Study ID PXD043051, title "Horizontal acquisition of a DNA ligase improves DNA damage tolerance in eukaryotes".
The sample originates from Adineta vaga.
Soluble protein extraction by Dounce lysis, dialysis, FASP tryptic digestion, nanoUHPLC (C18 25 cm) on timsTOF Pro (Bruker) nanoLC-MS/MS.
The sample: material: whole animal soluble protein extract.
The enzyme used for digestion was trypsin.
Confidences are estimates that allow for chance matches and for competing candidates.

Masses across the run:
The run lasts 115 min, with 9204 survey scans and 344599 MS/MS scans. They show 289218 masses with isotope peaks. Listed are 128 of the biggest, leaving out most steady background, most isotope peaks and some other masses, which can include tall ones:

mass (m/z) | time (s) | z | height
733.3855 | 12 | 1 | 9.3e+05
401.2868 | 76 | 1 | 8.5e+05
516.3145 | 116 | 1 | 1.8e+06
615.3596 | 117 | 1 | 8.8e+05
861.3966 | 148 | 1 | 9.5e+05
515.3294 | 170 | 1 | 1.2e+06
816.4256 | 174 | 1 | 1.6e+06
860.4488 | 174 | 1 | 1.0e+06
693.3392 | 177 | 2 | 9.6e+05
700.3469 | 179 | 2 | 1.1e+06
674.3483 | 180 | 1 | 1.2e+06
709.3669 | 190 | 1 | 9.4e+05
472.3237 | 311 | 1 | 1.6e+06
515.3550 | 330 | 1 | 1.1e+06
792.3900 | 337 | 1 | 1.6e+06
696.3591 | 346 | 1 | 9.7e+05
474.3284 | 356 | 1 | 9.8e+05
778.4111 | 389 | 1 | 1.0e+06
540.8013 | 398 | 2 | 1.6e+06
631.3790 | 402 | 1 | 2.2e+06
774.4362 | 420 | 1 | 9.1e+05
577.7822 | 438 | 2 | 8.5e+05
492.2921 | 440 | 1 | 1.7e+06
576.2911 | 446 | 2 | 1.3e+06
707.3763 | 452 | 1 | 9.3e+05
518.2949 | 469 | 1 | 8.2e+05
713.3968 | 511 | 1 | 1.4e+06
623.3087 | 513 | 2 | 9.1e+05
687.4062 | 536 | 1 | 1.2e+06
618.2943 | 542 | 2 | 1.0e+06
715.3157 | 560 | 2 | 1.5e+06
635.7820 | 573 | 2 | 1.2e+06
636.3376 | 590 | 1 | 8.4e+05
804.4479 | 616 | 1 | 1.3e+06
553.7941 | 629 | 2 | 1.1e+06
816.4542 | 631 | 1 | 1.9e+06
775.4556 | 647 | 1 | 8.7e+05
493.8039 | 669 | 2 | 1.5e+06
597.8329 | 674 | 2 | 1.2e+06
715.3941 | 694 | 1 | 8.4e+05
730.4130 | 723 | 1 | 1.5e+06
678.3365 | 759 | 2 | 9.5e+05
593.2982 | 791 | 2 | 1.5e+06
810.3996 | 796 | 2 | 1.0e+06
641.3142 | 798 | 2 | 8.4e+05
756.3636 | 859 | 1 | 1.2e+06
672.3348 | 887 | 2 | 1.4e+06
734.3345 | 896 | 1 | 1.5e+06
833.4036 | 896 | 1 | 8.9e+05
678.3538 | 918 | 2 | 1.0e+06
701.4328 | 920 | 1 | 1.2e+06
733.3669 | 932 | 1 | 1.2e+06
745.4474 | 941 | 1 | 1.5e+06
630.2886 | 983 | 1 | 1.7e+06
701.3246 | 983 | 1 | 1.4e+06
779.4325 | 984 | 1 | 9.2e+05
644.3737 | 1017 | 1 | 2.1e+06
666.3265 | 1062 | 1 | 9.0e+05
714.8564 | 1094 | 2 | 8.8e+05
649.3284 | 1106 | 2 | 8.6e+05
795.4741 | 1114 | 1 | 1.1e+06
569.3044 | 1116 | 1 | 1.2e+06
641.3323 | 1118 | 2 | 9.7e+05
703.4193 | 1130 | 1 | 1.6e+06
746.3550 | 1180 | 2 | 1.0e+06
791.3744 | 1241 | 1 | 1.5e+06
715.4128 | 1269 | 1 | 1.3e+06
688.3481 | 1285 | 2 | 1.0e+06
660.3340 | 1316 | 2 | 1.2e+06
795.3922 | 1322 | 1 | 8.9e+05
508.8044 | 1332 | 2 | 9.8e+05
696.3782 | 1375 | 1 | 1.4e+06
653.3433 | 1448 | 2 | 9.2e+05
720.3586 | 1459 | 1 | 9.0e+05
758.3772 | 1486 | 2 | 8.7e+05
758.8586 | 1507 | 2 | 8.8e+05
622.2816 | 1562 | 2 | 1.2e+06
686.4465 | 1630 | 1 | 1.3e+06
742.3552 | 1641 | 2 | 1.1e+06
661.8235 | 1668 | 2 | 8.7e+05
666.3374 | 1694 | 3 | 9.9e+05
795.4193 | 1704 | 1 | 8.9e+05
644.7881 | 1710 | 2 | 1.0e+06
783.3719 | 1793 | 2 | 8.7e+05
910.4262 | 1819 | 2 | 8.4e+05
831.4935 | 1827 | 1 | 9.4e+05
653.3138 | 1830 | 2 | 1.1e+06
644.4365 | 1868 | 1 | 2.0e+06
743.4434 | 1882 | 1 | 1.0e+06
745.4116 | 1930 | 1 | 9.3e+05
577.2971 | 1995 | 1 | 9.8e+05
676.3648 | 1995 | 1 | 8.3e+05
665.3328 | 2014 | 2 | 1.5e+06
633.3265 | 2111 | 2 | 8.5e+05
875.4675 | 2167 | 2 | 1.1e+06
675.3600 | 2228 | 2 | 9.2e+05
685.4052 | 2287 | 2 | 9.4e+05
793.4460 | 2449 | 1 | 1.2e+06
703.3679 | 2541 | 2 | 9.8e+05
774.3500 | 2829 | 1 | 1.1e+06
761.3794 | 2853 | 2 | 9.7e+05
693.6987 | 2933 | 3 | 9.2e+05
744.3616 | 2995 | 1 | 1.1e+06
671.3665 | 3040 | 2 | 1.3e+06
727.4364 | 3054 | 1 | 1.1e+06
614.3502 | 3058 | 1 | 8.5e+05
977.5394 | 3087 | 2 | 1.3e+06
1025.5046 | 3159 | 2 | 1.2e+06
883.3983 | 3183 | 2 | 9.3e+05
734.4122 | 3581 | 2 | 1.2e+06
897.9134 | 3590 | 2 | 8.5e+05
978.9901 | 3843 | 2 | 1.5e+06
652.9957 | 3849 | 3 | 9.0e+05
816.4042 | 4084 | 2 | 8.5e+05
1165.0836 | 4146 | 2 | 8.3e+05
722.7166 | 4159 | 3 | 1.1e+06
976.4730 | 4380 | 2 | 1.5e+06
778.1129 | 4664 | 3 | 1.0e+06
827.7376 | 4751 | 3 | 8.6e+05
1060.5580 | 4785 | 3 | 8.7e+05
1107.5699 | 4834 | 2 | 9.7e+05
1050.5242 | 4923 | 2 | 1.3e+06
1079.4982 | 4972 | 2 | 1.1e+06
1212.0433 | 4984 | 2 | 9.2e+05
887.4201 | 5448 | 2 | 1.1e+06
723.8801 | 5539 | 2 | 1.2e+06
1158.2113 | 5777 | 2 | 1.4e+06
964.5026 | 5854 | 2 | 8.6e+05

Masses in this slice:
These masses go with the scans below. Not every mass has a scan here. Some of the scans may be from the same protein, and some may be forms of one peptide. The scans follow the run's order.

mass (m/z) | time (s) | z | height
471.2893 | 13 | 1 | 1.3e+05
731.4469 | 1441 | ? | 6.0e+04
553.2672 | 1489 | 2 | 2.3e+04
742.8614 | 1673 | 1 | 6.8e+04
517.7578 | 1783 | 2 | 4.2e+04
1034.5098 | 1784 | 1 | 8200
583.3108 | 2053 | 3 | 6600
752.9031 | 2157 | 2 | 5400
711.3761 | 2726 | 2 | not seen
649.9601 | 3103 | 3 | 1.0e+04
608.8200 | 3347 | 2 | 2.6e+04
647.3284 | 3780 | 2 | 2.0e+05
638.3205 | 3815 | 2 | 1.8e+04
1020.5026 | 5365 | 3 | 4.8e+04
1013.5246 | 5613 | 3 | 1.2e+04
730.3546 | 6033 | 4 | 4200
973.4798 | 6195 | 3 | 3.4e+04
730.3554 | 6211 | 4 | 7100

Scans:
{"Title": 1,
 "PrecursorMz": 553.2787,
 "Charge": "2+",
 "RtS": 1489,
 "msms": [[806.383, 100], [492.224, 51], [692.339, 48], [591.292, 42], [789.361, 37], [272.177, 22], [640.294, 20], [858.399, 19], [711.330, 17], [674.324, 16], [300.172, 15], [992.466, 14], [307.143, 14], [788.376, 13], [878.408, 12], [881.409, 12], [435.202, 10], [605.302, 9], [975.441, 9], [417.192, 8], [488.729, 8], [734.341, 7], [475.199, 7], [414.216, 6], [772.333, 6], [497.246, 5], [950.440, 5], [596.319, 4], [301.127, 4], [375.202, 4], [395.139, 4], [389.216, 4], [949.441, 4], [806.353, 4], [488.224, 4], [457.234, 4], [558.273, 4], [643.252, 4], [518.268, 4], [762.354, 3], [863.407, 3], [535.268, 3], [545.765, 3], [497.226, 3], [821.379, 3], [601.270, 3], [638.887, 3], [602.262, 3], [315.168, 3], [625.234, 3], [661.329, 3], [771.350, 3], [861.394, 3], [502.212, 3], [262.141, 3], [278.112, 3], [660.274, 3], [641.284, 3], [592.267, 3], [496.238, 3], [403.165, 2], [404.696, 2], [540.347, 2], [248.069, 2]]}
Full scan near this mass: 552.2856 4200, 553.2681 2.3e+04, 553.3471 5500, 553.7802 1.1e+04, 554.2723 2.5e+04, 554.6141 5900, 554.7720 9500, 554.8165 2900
Possible peptides:
1. LWNTVGQC(cam)K (99%)
Peaks accounted for: 272.177 a2, 300.172 b2, 307.143 y2, 315.168 internal NTV, 414.216 b3, 417.192 y3-H2O, 435.202 y3, 475.199 y4-NH3, 488.224 y8-NH3++, 492.224 y4, 497.246 b4-H2O, 591.292 y5, 596.319 b5-H2O, 674.324 y6-H2O, 692.339 y6, 788.376 y7-H2O, 789.361 y7-NH3, 806.383 y7, 975.441 y8-NH3, 992.466 y8

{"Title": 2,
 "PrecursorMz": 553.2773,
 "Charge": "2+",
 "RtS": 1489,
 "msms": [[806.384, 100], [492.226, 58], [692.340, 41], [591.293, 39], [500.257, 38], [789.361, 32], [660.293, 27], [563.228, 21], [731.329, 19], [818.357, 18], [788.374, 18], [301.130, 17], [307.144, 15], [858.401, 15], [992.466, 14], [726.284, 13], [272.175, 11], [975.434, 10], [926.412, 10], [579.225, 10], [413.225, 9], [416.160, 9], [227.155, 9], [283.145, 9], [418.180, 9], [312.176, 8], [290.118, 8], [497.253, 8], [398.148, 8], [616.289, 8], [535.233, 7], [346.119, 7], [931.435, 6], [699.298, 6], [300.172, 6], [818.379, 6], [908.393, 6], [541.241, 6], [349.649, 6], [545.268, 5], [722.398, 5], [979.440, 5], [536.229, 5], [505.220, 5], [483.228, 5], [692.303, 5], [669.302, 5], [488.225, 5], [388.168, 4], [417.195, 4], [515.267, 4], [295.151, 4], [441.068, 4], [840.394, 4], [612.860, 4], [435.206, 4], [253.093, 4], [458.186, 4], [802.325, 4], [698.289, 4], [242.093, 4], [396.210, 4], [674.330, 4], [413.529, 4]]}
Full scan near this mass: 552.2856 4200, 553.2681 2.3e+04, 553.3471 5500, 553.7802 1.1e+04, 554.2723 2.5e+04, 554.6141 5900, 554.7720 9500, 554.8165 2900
Same precursor as scan 1 and at about the same time. Recurring here: scan 1's b2, y2, y3, y4, y5, y6, y7 and y8.
Possible peptides:
1. LWNTVGQC(cam)K (99%)
Peaks accounted for: 272.175 a2, 290.118 y2-NH3, 300.172 b2, 301.130 internal WN, 307.144 y2, 346.119 internal GQC(cam), 396.210 b3-H2O, 417.195 y3-H2O, 418.180 y3-NH3, 435.206 y3, 488.225 y8-NH3++, 492.226 y4, 497.253 b4-H2O, 515.267 b4, 591.293 y5, 674.330 y6-H2O, 692.340 y6, 788.374 y7-H2O, 789.361 y7-NH3, 806.384 y7, 975.434 y8-NH3, 992.466 y8

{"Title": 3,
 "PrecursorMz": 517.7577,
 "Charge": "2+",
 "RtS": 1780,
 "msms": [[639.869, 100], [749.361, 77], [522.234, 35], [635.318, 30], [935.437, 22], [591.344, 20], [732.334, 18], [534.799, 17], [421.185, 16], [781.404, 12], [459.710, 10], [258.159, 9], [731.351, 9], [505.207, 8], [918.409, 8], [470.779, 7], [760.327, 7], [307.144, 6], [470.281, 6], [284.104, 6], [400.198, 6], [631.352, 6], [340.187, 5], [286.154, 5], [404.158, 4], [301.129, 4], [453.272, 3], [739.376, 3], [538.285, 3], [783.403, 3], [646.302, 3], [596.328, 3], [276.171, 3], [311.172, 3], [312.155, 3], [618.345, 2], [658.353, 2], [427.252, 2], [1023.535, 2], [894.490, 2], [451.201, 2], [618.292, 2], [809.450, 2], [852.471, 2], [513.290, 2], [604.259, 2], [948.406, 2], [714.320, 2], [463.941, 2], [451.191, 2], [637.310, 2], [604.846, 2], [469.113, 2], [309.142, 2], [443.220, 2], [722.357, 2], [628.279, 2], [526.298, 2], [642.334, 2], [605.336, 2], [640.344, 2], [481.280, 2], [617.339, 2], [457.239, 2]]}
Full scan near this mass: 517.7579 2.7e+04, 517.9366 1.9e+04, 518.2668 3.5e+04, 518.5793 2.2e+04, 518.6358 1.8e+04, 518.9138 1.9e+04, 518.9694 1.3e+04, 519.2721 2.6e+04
Possible peptides:
1. VWNLTNC(cam)K (99%)
Peaks accounted for: 258.159 a2, 286.154 b2, 301.129 internal WN, 307.144 y2, 400.198 b3, 404.158 y3-NH3, 421.185 y3, 459.710 y7-NH3++, 505.207 y4-NH3, 522.234 y4, 618.292 y5-NH3, 635.318 y5, 731.351 y6-H2O, 732.334 y6-NH3, 749.361 y6, 918.409 y7-NH3, 935.437 y7

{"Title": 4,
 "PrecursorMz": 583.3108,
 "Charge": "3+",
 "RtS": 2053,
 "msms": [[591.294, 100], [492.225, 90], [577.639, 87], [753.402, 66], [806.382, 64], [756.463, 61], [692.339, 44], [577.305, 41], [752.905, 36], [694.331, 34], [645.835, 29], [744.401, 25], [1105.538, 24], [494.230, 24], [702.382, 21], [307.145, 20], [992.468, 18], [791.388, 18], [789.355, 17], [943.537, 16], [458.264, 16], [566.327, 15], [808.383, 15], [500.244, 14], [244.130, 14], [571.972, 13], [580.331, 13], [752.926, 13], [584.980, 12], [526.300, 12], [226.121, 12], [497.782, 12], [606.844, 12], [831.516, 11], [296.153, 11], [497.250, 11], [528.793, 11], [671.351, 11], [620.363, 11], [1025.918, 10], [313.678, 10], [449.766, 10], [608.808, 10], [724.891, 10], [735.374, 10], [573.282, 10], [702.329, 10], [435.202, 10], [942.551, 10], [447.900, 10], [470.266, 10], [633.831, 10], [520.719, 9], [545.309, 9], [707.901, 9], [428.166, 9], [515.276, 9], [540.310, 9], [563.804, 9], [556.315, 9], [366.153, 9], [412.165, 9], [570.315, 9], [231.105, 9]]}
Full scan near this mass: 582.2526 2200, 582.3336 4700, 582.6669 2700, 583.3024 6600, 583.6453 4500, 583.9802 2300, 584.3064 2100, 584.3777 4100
Relative to scan 1, this peptide measures about 642.37 Da heavier. Recurring here: scan 1's y2, y3, y4, y5, y6, y7 and y8. Moved by the same mass: that scan's b2 to 942.551 (b7 here).
Possible peptides:
1. DKTIK(cam)LWNTVGQC(cam)K (90%)
Peaks accounted for: 226.121 b2-H2O, 244.130 b2, 296.153 y5++, 307.145 y2, 313.678 b5-NH3++, 435.202 y3, 458.264 b4, 492.225 y4, 528.793 b8++, 570.315 b9-H2O++, 577.305 p-H2O+++, 577.639 p-NH3+++, 591.294 y5, 645.835 y10++, 692.339 y6, 702.382 y11++, 744.401 y12-NH3++, 752.905 y12++, 753.402 y12++ M+1, 756.463 b6, 789.355 y7-NH3, 806.382 y7, 942.551 b7, 992.468 y8, 1105.538 y9

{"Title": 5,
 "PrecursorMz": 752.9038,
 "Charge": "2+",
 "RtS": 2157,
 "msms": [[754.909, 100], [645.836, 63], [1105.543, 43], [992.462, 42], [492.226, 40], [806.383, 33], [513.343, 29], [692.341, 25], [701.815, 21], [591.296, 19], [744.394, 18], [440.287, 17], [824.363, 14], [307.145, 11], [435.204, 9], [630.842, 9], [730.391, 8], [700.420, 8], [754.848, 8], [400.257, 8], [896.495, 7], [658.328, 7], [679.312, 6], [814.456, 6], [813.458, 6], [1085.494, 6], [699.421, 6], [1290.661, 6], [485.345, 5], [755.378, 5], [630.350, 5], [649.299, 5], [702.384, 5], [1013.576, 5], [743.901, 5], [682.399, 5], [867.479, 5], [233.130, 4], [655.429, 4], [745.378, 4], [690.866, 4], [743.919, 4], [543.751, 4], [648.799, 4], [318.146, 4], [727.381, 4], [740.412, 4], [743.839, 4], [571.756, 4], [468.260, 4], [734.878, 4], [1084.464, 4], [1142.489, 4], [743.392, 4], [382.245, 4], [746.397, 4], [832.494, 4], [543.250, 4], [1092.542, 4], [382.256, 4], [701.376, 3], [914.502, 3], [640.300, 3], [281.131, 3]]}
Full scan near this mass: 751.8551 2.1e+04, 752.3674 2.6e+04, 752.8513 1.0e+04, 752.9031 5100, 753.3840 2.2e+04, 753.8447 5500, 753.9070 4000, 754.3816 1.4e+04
Possible peptides: unidentified

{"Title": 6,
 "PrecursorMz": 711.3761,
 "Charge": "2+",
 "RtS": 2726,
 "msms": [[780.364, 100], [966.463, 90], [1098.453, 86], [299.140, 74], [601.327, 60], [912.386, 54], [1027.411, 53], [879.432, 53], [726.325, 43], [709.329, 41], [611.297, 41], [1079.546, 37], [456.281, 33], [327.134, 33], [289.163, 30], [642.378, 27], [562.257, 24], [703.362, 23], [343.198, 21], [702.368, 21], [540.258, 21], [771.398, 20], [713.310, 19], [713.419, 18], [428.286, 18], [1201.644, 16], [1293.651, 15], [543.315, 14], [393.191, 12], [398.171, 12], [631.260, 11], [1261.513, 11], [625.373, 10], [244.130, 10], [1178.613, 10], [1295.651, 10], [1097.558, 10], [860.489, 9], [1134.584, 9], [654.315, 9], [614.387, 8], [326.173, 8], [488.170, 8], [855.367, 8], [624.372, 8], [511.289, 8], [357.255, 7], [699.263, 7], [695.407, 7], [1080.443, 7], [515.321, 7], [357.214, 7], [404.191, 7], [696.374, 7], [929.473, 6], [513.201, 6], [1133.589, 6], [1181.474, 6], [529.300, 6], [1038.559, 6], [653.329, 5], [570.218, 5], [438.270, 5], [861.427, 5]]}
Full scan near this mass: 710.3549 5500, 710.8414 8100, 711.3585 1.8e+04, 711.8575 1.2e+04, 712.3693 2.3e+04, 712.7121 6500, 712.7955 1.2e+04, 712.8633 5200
Possible peptides:
1. KDVLSVAFSADNR (99%)
Peaks accounted for: 244.130 b2, 289.163 y2, 326.173 b3-NH3, 343.198 b3, 357.214 b7++, 404.191 y3, 428.286 a4, 438.270 b4-H2O, 456.281 b4, 515.321 a5, 543.315 b5, 562.257 y5, 614.387 a6, 624.372 b6-H2O, 642.378 b6, 695.407 b7-H2O, 702.368 p-H2O++, 709.329 y6, 713.419 b7, 780.364 y7, 860.489 b8, 861.427 y8-H2O, 879.432 y8, 966.463 y9, 1079.546 y10, 1133.589 b11, 1178.613 y11, 1293.651 y12

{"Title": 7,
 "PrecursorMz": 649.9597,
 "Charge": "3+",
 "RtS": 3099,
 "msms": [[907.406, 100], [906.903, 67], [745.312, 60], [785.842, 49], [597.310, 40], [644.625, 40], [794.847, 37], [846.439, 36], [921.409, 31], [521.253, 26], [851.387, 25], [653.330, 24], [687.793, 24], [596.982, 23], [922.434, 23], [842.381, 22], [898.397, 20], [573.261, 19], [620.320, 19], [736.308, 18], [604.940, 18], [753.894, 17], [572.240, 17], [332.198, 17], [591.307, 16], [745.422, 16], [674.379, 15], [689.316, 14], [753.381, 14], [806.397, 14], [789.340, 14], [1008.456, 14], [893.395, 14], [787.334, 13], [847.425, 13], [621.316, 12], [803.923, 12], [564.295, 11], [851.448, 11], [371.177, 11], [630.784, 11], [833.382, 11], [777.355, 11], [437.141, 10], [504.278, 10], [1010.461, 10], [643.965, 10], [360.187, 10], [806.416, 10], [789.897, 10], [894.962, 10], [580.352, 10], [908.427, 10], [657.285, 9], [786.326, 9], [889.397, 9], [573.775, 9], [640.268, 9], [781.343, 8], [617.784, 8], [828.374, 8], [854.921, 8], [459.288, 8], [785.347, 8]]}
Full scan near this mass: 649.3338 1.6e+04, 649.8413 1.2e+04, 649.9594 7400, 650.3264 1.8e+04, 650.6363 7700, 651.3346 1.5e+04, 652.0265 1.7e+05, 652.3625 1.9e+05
Possible peptides:
1. YT(-h2o)IVDDNHSDWVSC(cam)VR (60%)
2. YTIVD(-h2o)DNHSDWVSC(cam)VR (20%)
These differ only in where the modification sits.
Peaks accounted for (top candidate): 332.198 a3, 360.187 b3, 521.253 y4, 573.261 y9++, 620.320 y5, 643.965 p-H2O+++, 687.793 y11++, 689.316 b6, 736.308 y12-H2O++, 745.312 y12++, 785.347 b7-H2O, 785.842 y13-H2O++, 786.326 b7-NH3, 794.847 y13++, 806.397 y6, 842.381 y14-H2O++, 851.387 y14++, 921.409 y7, 1008.456 y8

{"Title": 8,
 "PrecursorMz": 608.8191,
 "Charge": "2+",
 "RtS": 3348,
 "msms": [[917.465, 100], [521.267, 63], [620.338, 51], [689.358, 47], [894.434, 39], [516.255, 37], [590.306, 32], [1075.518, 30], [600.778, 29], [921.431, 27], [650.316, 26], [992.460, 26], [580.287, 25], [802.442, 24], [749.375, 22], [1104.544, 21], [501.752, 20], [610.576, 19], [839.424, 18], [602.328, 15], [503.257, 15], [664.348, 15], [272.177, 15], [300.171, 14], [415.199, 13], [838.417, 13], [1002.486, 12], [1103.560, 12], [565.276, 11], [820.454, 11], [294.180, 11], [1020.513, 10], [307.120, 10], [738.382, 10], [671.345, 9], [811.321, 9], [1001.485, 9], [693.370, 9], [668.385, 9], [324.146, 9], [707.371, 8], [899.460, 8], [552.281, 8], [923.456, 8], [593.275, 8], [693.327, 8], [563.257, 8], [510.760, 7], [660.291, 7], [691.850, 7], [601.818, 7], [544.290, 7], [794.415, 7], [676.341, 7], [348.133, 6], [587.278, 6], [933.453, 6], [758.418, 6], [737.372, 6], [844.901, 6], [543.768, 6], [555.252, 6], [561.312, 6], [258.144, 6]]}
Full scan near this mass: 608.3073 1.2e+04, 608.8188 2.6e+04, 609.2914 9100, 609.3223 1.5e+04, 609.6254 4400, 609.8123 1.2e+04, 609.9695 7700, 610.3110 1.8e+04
Possible peptides:
1. LWDLS(-h2o)VGTSTR (85%)
Peaks accounted for: 258.144 internal VGT, 272.177 a2, 300.171 b2, 415.199 b3, 503.257 y5-H2O, 521.267 y5, 543.768 y10-NH3++, 552.281 y10++, 602.328 y6-H2O, 620.338 y6, 671.345 y7-H2O, 689.358 y7, 802.442 y8, 899.460 y9-H2O, 917.465 y9, 923.456 b9-H2O, 1103.560 y10

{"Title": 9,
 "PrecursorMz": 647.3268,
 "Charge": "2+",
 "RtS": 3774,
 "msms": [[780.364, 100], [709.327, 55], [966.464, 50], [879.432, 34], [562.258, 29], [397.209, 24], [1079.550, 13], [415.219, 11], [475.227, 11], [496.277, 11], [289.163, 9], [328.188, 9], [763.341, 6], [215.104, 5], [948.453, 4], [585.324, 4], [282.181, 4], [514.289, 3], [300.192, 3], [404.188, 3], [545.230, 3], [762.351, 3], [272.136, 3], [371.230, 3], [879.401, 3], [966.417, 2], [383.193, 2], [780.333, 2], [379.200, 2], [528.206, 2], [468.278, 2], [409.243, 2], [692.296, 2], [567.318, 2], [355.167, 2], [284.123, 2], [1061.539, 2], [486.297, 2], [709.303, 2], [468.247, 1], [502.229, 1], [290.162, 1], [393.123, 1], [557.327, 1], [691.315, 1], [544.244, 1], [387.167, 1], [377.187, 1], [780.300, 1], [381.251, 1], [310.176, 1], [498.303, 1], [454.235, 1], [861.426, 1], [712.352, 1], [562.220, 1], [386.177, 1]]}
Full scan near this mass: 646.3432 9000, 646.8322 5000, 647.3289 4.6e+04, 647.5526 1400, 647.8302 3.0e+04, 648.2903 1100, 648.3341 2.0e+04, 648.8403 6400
Compared with scan 6, this peptide measures about 128.10 Da lighter. Recurring here: that scan's y2, y3, y5, y6, y7, y8, y9 and y10. Moved by the same mass: scan 6's b3 to 215.104 (b2 here), b4 to 328.188 (b3 here), b5 to 415.219 (b4 here), b6 to 514.289 (b5 here), b7 to 585.324 (b6 here).
Possible peptides:
1. DVLSVAFSADNR (99%)
Peaks accounted for: 215.104 b2, 272.136 y2-NH3, 289.163 y2, 300.192 a3, 310.176 b3-H2O, 328.188 b3, 355.167 y6++, 371.230 internal LSVA, 386.177 y3-H2O, 387.167 y3-NH3, 397.209 b4-H2O, 404.188 y3, 415.219 b4, 475.227 y4, 496.277 b5-H2O, 514.289 b5, 544.244 y5-H2O, 545.230 y5-NH3, 557.327 a6, 562.258 y5, 567.318 b6-H2O, 585.324 b6, 691.315 y6-H2O, 692.296 y6-NH3, 709.327 y6, 762.351 y7-H2O, 763.341 y7-NH3, 780.364 y7, 861.426 y8-H2O, 879.432 y8, 948.453 y9-H2O, 966.464 y9, 1061.539 y10-H2O, 1079.550 y10

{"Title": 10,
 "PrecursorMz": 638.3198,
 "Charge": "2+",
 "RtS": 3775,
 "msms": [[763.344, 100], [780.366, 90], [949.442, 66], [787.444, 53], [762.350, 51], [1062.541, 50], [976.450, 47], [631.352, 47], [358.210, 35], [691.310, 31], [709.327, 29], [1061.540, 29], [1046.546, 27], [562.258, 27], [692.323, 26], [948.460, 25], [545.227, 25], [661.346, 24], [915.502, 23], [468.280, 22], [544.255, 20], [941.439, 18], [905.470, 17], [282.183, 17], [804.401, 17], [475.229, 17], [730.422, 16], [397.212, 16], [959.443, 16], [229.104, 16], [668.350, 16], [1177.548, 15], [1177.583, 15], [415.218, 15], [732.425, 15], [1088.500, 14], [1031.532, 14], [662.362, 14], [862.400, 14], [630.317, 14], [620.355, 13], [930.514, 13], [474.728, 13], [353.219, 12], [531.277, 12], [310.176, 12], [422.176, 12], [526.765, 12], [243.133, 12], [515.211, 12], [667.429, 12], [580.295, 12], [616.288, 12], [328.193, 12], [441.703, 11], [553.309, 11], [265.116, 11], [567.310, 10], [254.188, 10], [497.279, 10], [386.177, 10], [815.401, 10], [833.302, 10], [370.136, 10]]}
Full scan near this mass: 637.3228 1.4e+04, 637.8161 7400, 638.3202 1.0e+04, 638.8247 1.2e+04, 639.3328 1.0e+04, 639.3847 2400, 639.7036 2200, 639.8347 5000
Possible peptides: unassigned

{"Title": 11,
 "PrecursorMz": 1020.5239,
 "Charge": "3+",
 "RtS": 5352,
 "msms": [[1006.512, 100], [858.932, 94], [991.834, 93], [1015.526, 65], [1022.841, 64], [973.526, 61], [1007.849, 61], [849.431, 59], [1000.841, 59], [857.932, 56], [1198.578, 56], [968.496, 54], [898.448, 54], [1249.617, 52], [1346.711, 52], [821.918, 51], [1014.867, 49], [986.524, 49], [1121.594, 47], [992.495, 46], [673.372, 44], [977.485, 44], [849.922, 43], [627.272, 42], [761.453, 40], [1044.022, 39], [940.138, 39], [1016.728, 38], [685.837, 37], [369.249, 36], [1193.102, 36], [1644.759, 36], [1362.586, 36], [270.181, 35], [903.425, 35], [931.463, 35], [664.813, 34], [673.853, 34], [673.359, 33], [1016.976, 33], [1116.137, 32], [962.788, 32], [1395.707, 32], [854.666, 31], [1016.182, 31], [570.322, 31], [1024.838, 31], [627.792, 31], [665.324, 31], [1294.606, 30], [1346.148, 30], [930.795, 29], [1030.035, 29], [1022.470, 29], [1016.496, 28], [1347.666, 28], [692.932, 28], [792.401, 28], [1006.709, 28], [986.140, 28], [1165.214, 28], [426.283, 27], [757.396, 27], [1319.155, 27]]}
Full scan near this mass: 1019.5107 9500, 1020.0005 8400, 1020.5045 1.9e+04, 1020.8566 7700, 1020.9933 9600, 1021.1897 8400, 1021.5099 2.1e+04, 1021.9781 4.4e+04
Possible peptides:
1. GVLVGHNDWVTQIATTPQFPDIVLSSSR + a sodium ion in place of a proton (+21.982 Da) (site open) (40%)
Peaks accounted for: 270.181 b3, 369.249 b4, 664.813 b12++, 673.359 y12++, 761.453 y7, 849.431 b16-NH3++, 857.932 b16++, 930.795 y25+++, 968.496 y26+++, 973.526 y9, 1044.022 b19++, 1346.148 y24++, 1347.666 b25-NH3++, 1395.707 y25++

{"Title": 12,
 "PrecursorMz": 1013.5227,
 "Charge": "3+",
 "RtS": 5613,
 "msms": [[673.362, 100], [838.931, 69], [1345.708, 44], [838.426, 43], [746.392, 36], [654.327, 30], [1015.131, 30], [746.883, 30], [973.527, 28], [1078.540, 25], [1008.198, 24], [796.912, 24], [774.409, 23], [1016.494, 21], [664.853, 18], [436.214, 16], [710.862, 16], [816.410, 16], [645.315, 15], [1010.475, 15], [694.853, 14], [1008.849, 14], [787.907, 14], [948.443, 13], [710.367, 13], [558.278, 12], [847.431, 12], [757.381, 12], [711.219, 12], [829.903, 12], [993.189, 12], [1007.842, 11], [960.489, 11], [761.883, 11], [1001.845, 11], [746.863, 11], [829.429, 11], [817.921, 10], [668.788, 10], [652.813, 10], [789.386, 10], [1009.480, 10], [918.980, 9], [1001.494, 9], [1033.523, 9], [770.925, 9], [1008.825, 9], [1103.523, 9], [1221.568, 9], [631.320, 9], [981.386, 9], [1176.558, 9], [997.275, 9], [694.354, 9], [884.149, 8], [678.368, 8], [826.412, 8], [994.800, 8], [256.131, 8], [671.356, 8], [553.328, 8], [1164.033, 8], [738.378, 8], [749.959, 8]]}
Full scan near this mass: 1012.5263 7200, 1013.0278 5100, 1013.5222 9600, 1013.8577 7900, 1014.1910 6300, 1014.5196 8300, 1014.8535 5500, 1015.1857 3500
Possible peptides:
1. GVLVGHN(deam)DWVTQIATTPQFPDIVLSSSR (70%)
Peaks accounted for: 436.214 y4, 645.315 b12-H2O++, 654.327 b12++, 664.853 y12-NH3++, 673.362 y12++, 678.368 b7, 710.862 b13++, 746.392 b14++, 774.409 y14++, 787.907 b15-H2O++, 796.912 b15++, 838.426 b16-H2O++, 838.931 b16-NH3++, 847.431 b16++, 973.527 y9, 1007.842 p-NH3+++, 1033.523 b19++, 1078.540 b10, 1345.708 y12

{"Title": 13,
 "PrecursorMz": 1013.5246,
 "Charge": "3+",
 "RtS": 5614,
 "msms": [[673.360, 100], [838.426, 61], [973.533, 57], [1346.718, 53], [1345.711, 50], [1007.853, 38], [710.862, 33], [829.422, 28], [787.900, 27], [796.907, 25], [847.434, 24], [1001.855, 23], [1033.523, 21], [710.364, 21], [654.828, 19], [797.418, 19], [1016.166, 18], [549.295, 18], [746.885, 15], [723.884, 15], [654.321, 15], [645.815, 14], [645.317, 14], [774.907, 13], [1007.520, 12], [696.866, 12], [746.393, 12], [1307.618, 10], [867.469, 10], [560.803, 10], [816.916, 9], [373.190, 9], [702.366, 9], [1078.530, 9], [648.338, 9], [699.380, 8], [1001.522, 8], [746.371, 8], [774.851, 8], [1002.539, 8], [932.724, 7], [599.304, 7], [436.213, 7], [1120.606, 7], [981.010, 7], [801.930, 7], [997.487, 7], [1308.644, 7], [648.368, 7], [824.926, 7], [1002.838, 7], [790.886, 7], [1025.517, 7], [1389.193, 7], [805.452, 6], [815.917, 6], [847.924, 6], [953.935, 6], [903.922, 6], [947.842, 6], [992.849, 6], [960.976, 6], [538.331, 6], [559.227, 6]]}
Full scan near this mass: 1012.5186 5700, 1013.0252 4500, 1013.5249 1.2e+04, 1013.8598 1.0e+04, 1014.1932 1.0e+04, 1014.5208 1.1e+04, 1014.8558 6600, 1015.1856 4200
Possible peptides:
1. GVLVGHN(deam)DWVTQIATTPQFPDIVLSSSR (75%)
Peaks accounted for: 436.213 y4, 549.295 y5, 560.803 y10++, 645.317 b12-H2O++, 645.815 b12-NH3++, 648.368 y6, 654.321 b12++, 654.828 b12++ M+1, 673.360 y12++, 710.862 b13++, 723.884 y13++, 746.393 b14++, 787.900 b15-H2O++, 796.907 b15++, 838.426 b16-H2O++, 847.434 b16++, 973.533 y9, 981.010 y18++, 1007.520 p-H2O+++, 1007.853 p-NH3+++, 1033.523 b19++, 1078.530 b10, 1120.606 y10, 1345.711 y12, 1346.718 y12 M+1, 1389.193 b26++

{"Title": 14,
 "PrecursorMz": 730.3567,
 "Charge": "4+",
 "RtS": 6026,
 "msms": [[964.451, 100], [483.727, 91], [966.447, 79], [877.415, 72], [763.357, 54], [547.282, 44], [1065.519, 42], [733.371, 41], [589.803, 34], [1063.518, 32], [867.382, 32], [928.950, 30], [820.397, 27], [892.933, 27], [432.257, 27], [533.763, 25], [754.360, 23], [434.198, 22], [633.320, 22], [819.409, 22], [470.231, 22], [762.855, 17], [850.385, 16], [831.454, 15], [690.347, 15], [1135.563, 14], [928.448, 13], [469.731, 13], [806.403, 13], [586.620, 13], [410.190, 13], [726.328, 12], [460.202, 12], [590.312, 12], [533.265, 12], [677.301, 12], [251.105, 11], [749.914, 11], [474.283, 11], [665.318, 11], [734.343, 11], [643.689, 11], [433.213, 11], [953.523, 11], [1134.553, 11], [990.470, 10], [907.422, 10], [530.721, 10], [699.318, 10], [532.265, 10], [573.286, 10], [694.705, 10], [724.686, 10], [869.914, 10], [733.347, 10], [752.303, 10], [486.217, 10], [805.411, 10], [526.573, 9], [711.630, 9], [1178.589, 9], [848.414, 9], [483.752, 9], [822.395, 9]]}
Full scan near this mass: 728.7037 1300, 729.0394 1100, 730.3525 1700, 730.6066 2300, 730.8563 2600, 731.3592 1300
Possible peptides:
1. GHSHFVSDVVISSDGLFAVSGSWDGSLR (99%)
Peaks accounted for: 432.257 y4, 434.198 b8++, 483.727 b9++, 532.265 y10++, 533.265 b10++, 547.282 y5, 589.803 b11++, 633.320 b12++, 665.318 b6, 733.371 y6, 734.343 b14++, 762.855 b15++, 819.409 b16++, 820.397 y7, 867.382 b8, 877.415 y8, 892.933 b17++, 928.448 b18++, 964.451 y9, 966.447 b9, 1063.518 y10, 1065.519 b10, 1134.553 y11, 1135.563 y11 M+1, 1178.589 b11

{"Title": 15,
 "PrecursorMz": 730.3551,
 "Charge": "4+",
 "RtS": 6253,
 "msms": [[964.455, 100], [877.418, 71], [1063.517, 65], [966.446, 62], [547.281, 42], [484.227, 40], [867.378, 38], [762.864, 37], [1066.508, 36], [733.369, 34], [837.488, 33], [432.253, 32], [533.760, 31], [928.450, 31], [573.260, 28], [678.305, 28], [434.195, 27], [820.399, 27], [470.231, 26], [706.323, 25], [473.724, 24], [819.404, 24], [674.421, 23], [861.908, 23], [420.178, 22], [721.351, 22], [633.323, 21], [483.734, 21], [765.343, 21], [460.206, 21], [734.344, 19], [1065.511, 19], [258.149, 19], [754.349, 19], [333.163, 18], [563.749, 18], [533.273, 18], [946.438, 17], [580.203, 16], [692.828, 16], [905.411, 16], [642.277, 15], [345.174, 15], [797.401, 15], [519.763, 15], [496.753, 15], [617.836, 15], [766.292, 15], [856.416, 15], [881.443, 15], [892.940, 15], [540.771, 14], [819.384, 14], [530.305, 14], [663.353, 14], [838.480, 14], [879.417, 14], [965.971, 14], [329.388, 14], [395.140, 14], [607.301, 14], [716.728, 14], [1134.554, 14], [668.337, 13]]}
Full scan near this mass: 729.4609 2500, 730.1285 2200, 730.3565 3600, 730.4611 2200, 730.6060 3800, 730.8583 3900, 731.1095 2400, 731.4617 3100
The same precursor as scan 14, but 4 min later. The peaks in common include that scan's y4, y5, y6, y7, y8, y9, y10 and y11.
Possible peptides:
1. GHSHFVSDVVISSDGLFAVSGSWDGSLR (99%)
Peaks accounted for: 333.163 b6++, 432.253 y4, 434.195 b8++, 473.724 y9-H2O++, 483.734 b9++, 547.281 y5, 633.323 b12++, 733.369 y6, 734.344 b14++, 762.864 b15++, 819.404 b16++, 820.399 y7, 861.908 y17-H2O++, 867.378 b8, 877.418 y8, 892.940 b17++, 928.450 b18++, 946.438 y9-H2O, 964.455 y9, 966.446 b9, 1063.517 y10, 1065.511 b10, 1134.554 y11

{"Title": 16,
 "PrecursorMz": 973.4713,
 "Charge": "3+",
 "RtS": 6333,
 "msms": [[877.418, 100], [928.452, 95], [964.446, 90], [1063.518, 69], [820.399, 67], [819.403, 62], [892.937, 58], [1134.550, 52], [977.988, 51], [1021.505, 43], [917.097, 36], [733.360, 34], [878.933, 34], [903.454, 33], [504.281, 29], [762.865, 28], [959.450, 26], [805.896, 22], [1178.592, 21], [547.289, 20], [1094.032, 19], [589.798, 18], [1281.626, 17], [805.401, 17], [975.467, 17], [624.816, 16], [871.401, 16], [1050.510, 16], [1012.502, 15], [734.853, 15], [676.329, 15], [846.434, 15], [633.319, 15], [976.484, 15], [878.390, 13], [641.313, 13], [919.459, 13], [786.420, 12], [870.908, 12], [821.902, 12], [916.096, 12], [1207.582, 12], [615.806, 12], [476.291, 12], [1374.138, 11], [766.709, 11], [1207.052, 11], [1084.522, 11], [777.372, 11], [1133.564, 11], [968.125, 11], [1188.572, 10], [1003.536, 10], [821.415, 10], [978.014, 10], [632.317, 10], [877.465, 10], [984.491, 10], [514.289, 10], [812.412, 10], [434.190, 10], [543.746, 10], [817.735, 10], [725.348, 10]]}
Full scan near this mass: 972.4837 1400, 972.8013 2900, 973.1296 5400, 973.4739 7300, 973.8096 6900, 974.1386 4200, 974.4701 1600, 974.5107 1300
Same neutral mass as scan 15, in a different charge state. The peaks in common include scan 15's b18++, y5, y6, y7, y8, y9, y10 and y11.
Possible peptides:
1. GHSHFVSDVVISSDGLFAVSGSWDGSLR (90%)
Peaks accounted for: 434.190 b8++, 547.289 y5, 589.798 b11++, 632.317 y12-H2O++, 633.319 b12++, 641.313 y12++, 725.348 b14-H2O++, 733.360 y6, 762.865 b15++, 819.403 b16++, 820.399 y7, 870.908 y17++, 877.418 y8, 892.937 b17++, 919.459 b18-H2O++, 928.452 b18++, 964.446 y9, 977.988 b19++, 1012.502 b20-H2O++, 1021.505 b20++, 1063.518 y10, 1084.522 b22-H2O++, 1134.550 y11, 1178.592 b11, 1281.626 y12

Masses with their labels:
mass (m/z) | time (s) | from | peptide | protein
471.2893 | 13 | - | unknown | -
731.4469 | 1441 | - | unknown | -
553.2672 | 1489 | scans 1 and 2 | LWNTVGQC(cam)K | Small ribosomal subunit protein RACK1 (A0A816CL93)
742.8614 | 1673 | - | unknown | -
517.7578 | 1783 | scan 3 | VWNLTNC(cam)K | a variant or close relative of Small ribosomal subunit protein RACK1 (A0A816CL93)
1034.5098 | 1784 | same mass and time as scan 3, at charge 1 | VWNLTNC(cam)K | a variant or close relative of Small ribosomal subunit protein RACK1 (A0A816CL93)
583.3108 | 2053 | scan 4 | DKTIK(cam)LWNTVGQC(cam)K | Small ribosomal subunit protein RACK1 (A0A816CL93)
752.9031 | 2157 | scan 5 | unknown | -
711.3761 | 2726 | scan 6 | KDVLSVAFSADNR | Small ribosomal subunit protein RACK1 (A0A816CL93)
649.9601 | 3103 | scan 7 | YT(-h2o)IVDDNHSDWVSC(cam)VR (site uncertain) | Small ribosomal subunit protein RACK1 (A0A816CL93)
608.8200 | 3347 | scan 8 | LWDLS(-h2o)VGTSTR | Small ribosomal subunit protein RACK1 (A0A816CL93)
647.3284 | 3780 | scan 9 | DVLSVAFSADNR | Small ribosomal subunit protein RACK1 (A0A816CL93)
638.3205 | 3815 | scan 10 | unknown | -
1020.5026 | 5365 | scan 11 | GVLVGHNDWVTQIATTPQFPDIVLSSSR with a sodium ion in place of a proton (+21.982 Da) (unlocalised) (only a guess) | a variant or close relative of Small ribosomal subunit protein RACK1 (A0A816CL93), if the peptide is right
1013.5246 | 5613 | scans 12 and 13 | GVLVGHN(deam)DWVTQIATTPQFPDIVLSSSR (uncertain) | a variant or close relative of Small ribosomal subunit protein RACK1 (A0A816CL93), if the peptide is right
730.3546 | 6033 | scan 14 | GHSHFVSDVVISSDGLFAVSGSWDGSLR | Small ribosomal subunit protein RACK1 (A0A816CL93)
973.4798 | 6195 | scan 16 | GHSHFVSDVVISSDGLFAVSGSWDGSLR | Small ribosomal subunit protein RACK1 (A0A816CL93)
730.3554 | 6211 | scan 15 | GHSHFVSDVVISSDGLFAVSGSWDGSLR | Small ribosomal subunit protein RACK1 (A0A816CL93)

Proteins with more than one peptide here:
- Scans 1, 2, 3, 4, 6, 7, 8, 9, 14, 15 and 16: 8 peptides of Small ribosomal subunit protein RACK1 (BJG266_LOCUS23720, A0A816CL93, Adineta steineri) or of its close relatives. Scans 11, 12 and 13 may belong here too.